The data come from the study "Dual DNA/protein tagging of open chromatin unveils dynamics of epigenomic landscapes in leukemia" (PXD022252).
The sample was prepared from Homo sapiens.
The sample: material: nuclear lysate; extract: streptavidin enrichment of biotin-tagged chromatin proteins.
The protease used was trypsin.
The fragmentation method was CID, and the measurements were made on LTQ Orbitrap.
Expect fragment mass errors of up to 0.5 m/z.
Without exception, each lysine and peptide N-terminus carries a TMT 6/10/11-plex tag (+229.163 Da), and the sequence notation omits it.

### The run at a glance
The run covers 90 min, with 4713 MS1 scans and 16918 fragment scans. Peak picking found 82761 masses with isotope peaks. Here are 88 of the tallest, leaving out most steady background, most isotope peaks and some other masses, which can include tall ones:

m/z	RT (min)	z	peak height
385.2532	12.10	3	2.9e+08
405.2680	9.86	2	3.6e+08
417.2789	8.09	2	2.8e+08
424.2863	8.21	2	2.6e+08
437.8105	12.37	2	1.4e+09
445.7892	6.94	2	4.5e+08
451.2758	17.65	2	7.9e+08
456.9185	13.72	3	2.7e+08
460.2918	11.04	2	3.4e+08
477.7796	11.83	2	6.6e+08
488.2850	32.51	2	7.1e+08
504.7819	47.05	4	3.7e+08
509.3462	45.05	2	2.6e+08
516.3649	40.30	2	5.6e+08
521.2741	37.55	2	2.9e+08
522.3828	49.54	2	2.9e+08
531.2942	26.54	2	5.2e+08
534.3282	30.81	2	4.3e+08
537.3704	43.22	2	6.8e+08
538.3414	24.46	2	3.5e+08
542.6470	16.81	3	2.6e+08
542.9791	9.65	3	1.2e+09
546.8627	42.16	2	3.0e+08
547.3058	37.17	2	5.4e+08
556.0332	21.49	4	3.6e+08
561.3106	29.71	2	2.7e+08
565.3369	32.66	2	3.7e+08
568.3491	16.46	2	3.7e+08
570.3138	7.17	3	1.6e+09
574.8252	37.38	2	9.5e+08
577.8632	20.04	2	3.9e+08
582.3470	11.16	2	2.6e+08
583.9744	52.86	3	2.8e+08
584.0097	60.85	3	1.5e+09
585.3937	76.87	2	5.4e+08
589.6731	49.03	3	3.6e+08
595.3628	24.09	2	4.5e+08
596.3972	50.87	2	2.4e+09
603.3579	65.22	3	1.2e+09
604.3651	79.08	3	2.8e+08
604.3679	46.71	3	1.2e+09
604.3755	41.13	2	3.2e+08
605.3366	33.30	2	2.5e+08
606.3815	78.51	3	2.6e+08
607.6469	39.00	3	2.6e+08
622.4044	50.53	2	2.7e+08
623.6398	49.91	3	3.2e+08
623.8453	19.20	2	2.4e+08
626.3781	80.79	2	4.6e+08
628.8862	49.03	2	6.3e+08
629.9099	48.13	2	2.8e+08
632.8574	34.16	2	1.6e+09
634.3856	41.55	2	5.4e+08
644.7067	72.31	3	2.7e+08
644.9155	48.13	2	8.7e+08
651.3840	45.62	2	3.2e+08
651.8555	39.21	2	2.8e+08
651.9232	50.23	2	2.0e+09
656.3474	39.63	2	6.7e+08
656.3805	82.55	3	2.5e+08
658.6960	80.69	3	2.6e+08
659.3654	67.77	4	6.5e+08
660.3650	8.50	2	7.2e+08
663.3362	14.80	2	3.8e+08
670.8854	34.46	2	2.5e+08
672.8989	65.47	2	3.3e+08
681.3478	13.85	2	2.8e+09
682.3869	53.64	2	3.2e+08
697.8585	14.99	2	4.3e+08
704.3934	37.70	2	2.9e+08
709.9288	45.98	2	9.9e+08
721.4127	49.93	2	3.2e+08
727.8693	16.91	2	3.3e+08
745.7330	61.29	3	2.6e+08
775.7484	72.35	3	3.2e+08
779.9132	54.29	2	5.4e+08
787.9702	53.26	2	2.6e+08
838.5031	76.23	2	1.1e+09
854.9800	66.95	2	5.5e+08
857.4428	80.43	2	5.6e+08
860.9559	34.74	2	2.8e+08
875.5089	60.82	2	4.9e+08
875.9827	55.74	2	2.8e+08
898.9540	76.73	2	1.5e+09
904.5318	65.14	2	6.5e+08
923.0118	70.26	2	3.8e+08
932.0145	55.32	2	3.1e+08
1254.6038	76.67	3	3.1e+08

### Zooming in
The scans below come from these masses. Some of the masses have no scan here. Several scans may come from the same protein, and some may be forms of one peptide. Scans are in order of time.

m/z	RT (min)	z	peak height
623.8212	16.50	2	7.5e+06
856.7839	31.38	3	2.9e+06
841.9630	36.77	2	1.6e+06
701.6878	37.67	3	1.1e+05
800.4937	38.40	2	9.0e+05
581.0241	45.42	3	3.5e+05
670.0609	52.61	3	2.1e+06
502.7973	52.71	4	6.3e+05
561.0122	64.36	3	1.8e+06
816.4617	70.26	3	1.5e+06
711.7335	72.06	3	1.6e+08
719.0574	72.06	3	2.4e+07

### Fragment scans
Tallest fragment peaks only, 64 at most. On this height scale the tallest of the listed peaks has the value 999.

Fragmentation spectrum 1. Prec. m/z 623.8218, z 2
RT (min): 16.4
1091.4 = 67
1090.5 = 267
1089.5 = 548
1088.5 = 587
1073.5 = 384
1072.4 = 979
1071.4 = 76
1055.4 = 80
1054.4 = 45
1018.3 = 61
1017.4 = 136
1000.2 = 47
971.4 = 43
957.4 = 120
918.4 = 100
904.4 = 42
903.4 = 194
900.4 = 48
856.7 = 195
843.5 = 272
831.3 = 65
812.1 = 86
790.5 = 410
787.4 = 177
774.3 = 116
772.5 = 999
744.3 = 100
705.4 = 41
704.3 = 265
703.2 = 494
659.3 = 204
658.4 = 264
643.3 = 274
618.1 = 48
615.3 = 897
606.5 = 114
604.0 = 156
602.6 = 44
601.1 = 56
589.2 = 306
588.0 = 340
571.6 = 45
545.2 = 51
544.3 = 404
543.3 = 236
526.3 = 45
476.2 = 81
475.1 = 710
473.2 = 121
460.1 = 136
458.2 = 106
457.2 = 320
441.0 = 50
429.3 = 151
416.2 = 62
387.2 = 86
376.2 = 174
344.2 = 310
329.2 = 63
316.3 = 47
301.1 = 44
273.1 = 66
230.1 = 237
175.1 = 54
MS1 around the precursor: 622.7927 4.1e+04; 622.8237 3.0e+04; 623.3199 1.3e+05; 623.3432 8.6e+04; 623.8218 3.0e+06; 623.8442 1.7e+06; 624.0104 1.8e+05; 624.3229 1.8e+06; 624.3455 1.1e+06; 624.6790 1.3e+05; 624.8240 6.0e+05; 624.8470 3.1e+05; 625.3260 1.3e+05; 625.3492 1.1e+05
Candidate: NLWEANDR, very high
Protein: DNA dC->dU-editing enzyme APOBEC-3C (APOBEC3C, Q9NRW3)
Identified fragments: [(175.1, "y1"), (273.1, "y2-NH3"), (316.3, "a1"), (344.2, "b1"), (387.2, "y3-NH3"), (429.3, "a2"), (457.2, "b2"), (475.1, "y4"), (476.2, "y4 iso1"), (643.3, "b3"), (772.5, "b4"), (790.5, "y6"), (843.5, "b5"), (903.4, "y7"), (904.4, "y7 iso1"), (957.4, "b6"), (1054.4, "b7-H2O"), (1055.4, "b7-NH3"), (1072.4, "b7"), (1073.5, "b7 iso1")]

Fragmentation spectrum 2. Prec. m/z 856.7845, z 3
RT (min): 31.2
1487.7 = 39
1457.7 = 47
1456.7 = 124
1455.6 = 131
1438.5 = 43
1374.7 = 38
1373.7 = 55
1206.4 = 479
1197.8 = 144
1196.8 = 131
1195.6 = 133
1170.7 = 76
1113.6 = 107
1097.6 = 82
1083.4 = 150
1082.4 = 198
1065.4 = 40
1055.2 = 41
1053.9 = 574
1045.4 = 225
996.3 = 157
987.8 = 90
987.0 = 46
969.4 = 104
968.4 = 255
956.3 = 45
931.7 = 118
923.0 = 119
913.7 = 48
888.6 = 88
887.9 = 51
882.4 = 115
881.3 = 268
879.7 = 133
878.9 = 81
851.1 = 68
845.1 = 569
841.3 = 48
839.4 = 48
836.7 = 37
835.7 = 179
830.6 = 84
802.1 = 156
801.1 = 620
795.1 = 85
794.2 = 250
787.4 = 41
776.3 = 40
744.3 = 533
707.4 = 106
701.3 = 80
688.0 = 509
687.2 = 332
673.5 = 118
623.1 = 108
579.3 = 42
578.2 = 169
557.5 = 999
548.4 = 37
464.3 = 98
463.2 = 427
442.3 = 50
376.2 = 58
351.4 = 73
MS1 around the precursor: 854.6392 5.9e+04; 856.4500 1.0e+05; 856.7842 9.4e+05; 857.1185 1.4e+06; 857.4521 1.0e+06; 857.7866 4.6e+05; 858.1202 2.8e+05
Candidate: NKPLSDMELNSSSEDSK, very high
Protein: Zinc finger protein 609 (ZNF609, O15014)
Identified fragments: [(351.4, "b2 2+"), (376.2, "y1"), (463.2, "y2"), (464.3, "y2 iso1"), (557.5, "b6 2+"), (578.2, "y3"), (579.3, "y3 iso1"), (623.1, "b7 2+"), (687.2, "b8 2+"), (701.3, "b2"), (707.4, "y4"), (744.3, "b9 2+"), (776.3, "y5-H2O"), (794.2, "y5"), (795.1, "y5 iso1"), (801.1, "b10 2+"), (878.9, "b12-H2O 2+"), (881.3, "y6"), (882.4, "y6 iso1"), (887.9, "b12 2+"), (931.7, "b13 2+"), (968.4, "y7"), (969.4, "y7 iso1"), (987.0, "b14-H2O 2+"), (996.3, "b14 2+"), (1053.9, "b15 2+"), (1065.4, "y8-NH3"), (1082.4, "y8"), (1083.4, "y8 iso1"), (1113.6, "b6"), (1195.6, "y9"), (1373.7, "b8"), (1374.7, "b8 iso1"), (1438.5, "y11-NH3"), (1455.6, "y11"), (1456.7, "y11 iso1")]

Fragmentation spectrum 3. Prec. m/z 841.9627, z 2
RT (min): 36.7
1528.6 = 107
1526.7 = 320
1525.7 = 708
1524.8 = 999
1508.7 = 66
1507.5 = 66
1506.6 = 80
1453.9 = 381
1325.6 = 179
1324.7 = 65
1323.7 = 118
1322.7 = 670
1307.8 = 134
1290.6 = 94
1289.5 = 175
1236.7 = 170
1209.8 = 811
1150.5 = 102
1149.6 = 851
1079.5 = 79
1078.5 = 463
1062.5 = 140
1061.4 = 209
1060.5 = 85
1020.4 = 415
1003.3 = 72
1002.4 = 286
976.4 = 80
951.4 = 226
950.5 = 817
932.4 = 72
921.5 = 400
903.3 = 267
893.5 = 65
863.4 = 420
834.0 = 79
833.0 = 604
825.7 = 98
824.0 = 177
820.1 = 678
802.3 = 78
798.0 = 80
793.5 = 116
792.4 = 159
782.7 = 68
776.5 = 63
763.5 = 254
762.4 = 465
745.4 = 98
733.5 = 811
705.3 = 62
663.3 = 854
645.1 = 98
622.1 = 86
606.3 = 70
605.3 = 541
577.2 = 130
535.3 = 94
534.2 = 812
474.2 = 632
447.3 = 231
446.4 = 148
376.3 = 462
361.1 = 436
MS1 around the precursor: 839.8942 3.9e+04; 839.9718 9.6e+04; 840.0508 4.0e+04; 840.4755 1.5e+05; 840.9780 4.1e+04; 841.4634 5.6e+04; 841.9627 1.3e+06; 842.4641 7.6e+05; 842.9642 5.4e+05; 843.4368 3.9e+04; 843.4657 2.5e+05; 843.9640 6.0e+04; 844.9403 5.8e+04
Candidate: MLMQSTVESAK, very high
Protein: C-1-tetrahydrofolate synthase, cytoplasmic (MTHFD1, P11586)
Identified fragments: [(361.1, "b1"), (376.3, "y1"), (446.4, "a2"), (447.3, "y2"), (474.2, "b2"), (534.2, "y3"), (535.3, "y3 iso1"), (577.2, "a3"), (605.3, "b3"), (606.3, "b3 iso1"), (663.3, "y4"), (705.3, "a4"), (733.5, "b4"), (745.4, "y5-NH3"), (762.4, "y5"), (763.5, "y5 iso1"), (802.3, "b5-H2O"), (833.0, "precursor-H2O 2+"), (863.4, "y6"), (893.5, "a6"), (921.5, "b6"), (932.4, "y7-H2O"), (950.5, "y7"), (951.4, "y7 iso1"), (1002.4, "b7-H2O"), (1003.3, "b7-H2O iso1"), (1020.4, "b7"), (1060.5, "y8-H2O"), (1061.4, "y8-NH3"), (1062.5, "y8-NH3 iso1"), (1078.5, "y8"), (1079.5, "y8 iso1"), (1149.6, "b8"), (1150.5, "b8 iso1"), (1236.7, "b9"), (1289.5, "b10-H2O"), (1322.7, "y10"), (1323.7, "y10 iso1")]

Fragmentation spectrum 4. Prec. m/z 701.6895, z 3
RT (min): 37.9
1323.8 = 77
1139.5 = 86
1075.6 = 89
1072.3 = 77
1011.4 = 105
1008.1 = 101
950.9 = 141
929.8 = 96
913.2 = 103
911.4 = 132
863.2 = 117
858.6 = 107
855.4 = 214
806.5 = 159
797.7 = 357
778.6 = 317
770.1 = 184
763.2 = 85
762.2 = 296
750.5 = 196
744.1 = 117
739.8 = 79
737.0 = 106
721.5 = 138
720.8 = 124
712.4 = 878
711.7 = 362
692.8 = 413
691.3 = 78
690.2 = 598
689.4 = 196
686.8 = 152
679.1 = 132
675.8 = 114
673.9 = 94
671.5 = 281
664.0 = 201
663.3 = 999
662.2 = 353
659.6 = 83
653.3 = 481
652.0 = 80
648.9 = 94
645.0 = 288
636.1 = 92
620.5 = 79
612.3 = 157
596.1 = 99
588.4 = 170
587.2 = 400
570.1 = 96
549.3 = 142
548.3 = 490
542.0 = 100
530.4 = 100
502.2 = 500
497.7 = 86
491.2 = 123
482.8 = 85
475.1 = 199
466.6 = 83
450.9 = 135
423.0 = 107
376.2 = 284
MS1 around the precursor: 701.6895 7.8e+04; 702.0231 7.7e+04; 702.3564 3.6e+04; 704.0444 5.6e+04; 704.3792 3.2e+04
Candidate: unidentified

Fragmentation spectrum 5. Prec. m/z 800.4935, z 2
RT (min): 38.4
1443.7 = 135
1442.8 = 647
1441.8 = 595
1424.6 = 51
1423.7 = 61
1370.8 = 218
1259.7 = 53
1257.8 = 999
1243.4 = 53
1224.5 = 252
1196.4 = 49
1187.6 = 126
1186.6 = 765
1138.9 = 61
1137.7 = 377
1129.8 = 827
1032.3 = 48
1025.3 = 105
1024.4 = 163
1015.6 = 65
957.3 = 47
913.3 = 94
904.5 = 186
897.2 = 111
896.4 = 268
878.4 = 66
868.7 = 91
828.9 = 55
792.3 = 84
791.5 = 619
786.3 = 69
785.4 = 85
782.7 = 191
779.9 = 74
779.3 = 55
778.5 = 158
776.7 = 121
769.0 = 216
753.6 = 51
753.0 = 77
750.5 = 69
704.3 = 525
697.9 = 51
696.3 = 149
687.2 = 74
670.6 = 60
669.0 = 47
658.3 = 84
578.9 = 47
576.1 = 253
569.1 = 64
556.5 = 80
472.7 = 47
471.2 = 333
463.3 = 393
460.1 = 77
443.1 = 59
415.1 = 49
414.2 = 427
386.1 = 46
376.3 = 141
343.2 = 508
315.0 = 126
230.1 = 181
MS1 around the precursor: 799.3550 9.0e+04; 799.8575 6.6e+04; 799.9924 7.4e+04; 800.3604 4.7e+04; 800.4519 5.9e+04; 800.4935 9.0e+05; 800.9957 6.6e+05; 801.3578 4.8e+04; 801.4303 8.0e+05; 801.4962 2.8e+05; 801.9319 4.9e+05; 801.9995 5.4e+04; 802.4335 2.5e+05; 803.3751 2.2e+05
Candidate: LAGPQTVQLSK, very high
Protein: PHD finger protein 21A (PHF21A, Q96BD5)
Identified fragments: [(315.0, "a1"), (343.2, "b1"), (376.3, "y1"), (386.1, "a2"), (414.2, "b2"), (415.1, "b2 iso1"), (443.1, "a3"), (463.3, "y2"), (471.2, "b3"), (556.5, "y8-H2O 2+"), (576.1, "y3"), (696.3, "b5"), (704.3, "y4"), (779.3, "b6-H2O"), (785.4, "y5-H2O"), (791.5, "precursor-H2O 2+"), (878.4, "b7-H2O"), (896.4, "b7"), (897.2, "b7 iso1"), (904.5, "y6"), (1015.6, "y7-NH3"), (1024.4, "b8"), (1025.3, "b8 iso1"), (1129.8, "y8"), (1137.7, "b9"), (1186.6, "y9"), (1187.6, "y9 iso1"), (1224.5, "b10"), (1257.8, "y10")]

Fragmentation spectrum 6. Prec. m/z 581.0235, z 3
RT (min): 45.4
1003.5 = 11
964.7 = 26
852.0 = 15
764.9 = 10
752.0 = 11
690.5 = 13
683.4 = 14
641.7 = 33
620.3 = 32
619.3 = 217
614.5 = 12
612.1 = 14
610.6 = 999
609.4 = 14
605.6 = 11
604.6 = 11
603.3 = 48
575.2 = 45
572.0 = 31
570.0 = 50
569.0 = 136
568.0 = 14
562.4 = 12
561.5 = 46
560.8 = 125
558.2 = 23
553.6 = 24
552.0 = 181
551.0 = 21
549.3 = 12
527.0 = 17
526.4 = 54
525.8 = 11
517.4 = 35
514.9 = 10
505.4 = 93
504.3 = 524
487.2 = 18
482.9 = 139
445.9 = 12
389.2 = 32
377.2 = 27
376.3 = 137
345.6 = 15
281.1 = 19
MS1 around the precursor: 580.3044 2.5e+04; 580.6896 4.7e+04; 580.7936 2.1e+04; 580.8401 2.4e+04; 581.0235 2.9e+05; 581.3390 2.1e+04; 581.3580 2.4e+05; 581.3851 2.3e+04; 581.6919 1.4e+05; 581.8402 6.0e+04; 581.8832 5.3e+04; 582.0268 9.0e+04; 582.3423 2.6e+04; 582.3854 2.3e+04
Candidate: PTAAAPIISSVQK, very high
Protein: Polyphosphoinositide phosphatase (FIG4, Q92562)
Identified fragments: [(376.3, "y1"), (377.2, "y1 iso1"), (389.2, "y5 2+"), (482.9, "b8 2+"), (504.3, "y2"), (505.4, "y2 iso1"), (517.4, "b9-H2O 2+"), (526.4, "b9 2+"), (551.0, "y8 2+"), (560.8, "b10-H2O 2+"), (575.2, "precursor-H2O 3+"), (603.3, "y3"), (610.6, "b11-H2O 2+"), (619.3, "b11 2+"), (964.7, "b8")]

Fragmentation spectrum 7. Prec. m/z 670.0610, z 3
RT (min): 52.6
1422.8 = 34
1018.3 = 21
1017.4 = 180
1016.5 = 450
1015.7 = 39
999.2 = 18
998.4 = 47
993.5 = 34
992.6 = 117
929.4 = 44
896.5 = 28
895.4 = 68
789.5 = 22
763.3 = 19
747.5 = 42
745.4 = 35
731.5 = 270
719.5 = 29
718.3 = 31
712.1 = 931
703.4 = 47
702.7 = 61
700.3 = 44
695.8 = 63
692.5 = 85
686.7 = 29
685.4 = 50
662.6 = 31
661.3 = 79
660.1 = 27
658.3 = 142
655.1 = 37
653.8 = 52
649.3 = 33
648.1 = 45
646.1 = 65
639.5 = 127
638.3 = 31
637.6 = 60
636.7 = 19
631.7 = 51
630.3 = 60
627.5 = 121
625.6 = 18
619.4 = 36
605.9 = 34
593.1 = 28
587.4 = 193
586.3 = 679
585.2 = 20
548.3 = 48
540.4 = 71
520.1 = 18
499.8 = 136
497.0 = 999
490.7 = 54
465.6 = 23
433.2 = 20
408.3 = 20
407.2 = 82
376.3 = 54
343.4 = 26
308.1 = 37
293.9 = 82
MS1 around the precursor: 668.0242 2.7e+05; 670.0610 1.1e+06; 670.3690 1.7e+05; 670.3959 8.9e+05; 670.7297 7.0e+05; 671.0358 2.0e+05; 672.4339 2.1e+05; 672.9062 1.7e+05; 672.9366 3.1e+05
Candidate: ETEAAPTSPPIVPLK, very high
Protein: KAT8 regulatory NSL complex subunit 1 (KANSL1, Q7Z3B3)
Identified fragments: [(293.9, "y3 2+"), (343.4, "y4 2+"), (376.3, "y1"), (497.0, "y7 2+"), (499.8, "b8-H2O 2+"), (540.4, "y8 2+"), (548.3, "b9-H2O 2+"), (586.3, "y3"), (587.4, "y3 iso1"), (605.9, "b10 2+"), (630.3, "y10-H2O 2+"), (639.5, "y10 2+"), (685.4, "y4"), (712.1, "b12 2+"), (731.5, "b5"), (929.4, "b7"), (992.6, "y7"), (993.5, "y7 iso1"), (1016.5, "b8"), (1017.4, "b8 iso1"), (1422.8, "b12")]

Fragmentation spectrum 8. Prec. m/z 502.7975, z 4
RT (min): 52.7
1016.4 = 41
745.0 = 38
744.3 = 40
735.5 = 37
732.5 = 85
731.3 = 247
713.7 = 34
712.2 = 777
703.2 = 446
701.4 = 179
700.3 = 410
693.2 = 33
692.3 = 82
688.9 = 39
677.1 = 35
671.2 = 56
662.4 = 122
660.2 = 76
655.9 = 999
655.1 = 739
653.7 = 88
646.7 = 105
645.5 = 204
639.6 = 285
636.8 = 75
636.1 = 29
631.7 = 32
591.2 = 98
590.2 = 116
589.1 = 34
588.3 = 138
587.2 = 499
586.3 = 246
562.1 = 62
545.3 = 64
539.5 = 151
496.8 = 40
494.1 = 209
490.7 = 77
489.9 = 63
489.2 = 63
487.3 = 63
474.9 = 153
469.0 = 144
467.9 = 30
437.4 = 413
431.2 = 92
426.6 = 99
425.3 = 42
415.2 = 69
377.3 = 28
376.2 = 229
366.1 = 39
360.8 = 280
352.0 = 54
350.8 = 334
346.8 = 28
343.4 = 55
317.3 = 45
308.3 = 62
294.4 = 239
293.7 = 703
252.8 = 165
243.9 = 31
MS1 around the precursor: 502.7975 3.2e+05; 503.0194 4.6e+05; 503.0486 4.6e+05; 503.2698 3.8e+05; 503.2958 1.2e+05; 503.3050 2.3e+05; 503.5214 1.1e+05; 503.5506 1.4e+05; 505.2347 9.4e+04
The same neutral mass as scan 7, in a different charge state and at about the same time. Recurring here: scan 7's b5, b8, b12 2+, y1, y3, y3 2+, y7 2+ and y10 2+.
Candidate: ETEAAPTSPPIVPLK, very high
Protein: KAT8 regulatory NSL complex subunit 1 (KANSL1, Q7Z3B3)
Identified fragments: [(293.7, "y3 2+"), (376.2, "y1"), (377.3, "y1 iso1"), (489.2, "y2"), (496.8, "y7 2+"), (586.3, "y3"), (639.6, "y10 2+"), (660.2, "b4"), (662.4, "b11 2+"), (712.2, "b12 2+"), (731.3, "b5"), (732.5, "b5 iso1"), (1016.4, "b8")]

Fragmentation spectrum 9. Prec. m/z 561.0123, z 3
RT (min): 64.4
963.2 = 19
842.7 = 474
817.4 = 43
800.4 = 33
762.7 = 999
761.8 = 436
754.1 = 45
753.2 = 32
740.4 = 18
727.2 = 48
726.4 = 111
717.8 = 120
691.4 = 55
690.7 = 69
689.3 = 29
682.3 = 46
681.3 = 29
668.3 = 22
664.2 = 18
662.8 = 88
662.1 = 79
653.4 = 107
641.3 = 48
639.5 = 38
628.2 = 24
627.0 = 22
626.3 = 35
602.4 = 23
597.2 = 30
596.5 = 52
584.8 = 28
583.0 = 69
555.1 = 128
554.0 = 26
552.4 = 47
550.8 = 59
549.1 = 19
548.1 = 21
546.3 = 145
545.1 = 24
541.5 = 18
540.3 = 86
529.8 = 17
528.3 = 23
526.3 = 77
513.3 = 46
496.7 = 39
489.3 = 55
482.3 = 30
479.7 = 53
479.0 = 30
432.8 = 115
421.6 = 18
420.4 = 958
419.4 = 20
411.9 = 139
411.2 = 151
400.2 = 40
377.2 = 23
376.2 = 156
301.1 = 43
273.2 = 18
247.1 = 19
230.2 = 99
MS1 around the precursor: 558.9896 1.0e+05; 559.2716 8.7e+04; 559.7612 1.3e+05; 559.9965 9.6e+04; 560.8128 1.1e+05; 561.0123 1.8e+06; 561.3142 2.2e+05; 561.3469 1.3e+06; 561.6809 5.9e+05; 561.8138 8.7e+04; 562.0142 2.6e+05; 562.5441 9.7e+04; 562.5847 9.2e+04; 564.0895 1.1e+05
Candidate: AVLITDQSILK + a sodium ion in place of a proton (+21.982 Da) (site open), low
Protein: Rab proteins geranylgeranyltransferase component A 2 (CHML, P26374), if the peptide is right
Identified fragments: [(301.1, "b1"), (376.2, "y1"), (377.2, "y1 iso1"), (400.2, "b2"), (432.8, "b6 2+"), (489.3, "y2"), (513.3, "b3"), (528.3, "y7 2+"), (540.3, "b8 2+"), (555.1, "precursor-H2O 3+"), (602.4, "y3"), (626.3, "b4"), (641.3, "y9 2+"), (653.4, "b10 2+")]

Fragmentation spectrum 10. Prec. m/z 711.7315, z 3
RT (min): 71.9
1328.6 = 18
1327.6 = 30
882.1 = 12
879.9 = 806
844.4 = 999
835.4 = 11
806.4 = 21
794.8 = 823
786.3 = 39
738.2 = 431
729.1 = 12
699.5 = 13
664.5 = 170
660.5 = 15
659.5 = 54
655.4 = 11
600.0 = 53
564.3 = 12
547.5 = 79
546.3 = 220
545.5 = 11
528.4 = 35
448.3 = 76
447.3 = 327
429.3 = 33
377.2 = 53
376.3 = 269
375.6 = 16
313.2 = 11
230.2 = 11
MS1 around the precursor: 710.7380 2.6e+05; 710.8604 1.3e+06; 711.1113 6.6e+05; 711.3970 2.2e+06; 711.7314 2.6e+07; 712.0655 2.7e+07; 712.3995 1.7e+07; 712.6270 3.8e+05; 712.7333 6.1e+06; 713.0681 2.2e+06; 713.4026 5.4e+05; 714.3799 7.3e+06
Candidate: LQLDSPEDAEFIVAK, very high
Protein: 26S proteasome non-ATPase regulatory subunit 3 (PSMD3, O43242)
Identified fragments: [(376.3, "y1"), (377.2, "y1 iso1"), (429.3, "y2-H2O"), (447.3, "y2"), (448.3, "y2 iso1"), (528.4, "y3-H2O"), (546.3, "y3"), (547.5, "y3 iso1"), (600.0, "b9 2+"), (659.5, "y4"), (660.5, "y4 iso1"), (664.5, "b10 2+"), (699.5, "b4"), (738.2, "b11 2+"), (786.3, "b5"), (794.8, "b12 2+"), (806.4, "y5"), (844.4, "b13 2+"), (879.9, "b14 2+"), (1327.6, "b10"), (1328.6, "b10 iso1")]

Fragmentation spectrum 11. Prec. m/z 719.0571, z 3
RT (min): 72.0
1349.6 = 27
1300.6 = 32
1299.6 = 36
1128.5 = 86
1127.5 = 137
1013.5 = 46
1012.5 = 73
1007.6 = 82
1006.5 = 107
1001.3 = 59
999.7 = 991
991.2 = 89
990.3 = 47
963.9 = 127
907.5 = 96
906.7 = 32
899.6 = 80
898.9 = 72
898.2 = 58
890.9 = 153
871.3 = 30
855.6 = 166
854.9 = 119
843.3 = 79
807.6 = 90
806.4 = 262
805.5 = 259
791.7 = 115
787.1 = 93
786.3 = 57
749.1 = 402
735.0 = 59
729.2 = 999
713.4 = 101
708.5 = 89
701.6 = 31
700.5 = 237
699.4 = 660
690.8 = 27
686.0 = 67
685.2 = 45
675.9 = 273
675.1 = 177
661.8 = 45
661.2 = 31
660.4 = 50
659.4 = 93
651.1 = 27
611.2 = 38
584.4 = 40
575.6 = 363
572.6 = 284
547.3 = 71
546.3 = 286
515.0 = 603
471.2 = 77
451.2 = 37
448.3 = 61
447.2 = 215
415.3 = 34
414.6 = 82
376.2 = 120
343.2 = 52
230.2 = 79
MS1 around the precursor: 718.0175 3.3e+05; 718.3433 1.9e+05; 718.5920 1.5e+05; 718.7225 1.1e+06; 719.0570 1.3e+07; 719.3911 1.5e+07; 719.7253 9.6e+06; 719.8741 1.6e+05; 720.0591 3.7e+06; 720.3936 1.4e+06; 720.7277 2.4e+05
Relative to scan 10, the neutral mass is about 21.98 Da heavier. The peaks in common include scan 10's b4, y1, y2, y3, y4 and y5. Moved by the same mass, divided by the ion's charge: that scan's b10 to 1349.6, b10 2+ to 675.1, b11 2+ to 749.1, b12 2+ to 805.5, b14 2+ to 890.9.
Candidate: LQLDSPEDAEFIVAK plus a sodium ion in place of a proton (+21.982 Da), site not determined, high
Protein: 26S proteasome non-ATPase regulatory subunit 3 (PSMD3, O43242)
Identified fragments: [(343.2, "b1"), (376.2, "y1"), (447.2, "y2"), (448.3, "y2 iso1"), (471.2, "b2"), (515.0, "y7 2+"), (546.3, "y3"), (547.3, "y3 iso1"), (572.6, "y8 2+"), (584.4, "b3"), (659.4, "y4"), (660.4, "y4 iso1"), (675.1, "b10 2+"), (685.2, "y10 2+"), (699.4, "b4"), (700.5, "b4 iso1"), (729.2, "y11 2+"), (749.1, "b11 2+"), (805.5, "b12 2+"), (806.4, "y5"), (854.9, "b13 2+"), (890.9, "b14 2+"), (1012.5, "b7"), (1013.5, "b7 iso1"), (1127.5, "b8"), (1128.5, "b8 iso1"), (1349.6, "b10")]

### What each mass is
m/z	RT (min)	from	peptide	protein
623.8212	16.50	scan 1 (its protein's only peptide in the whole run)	NLWEANDR	APOBEC3C (rests on one peptide)
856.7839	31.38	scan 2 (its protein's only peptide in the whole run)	NKPLSDMELNSSSEDSK	ZNF609 (rests on one peptide)
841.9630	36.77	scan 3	MLMQSTVESAK	MTHFD1
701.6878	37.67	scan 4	not assigned	-
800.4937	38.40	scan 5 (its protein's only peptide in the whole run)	LAGPQTVQLSK	PHF21A (rests on one peptide)
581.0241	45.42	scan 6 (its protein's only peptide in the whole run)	PTAAAPIISSVQK	FIG4 (rests on one peptide)
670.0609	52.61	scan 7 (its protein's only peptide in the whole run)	ETEAAPTSPPIVPLK	KANSL1 (rests on one peptide)
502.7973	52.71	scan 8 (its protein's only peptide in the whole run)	ETEAAPTSPPIVPLK	KANSL1 (rests on one peptide)
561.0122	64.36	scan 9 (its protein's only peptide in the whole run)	AVLITDQSILK and a sodium ion in place of a proton (+21.982 Da), position not fixed by the fragments (only a guess)	CHML, if the peptide is right (rests on one peptide)
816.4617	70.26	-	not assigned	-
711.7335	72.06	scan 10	LQLDSPEDAEFIVAK	PSMD3
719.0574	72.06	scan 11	LQLDSPEDAEFIVAK and a sodium ion in place of a proton (+21.982 Da), position not fixed by the fragments	PSMD3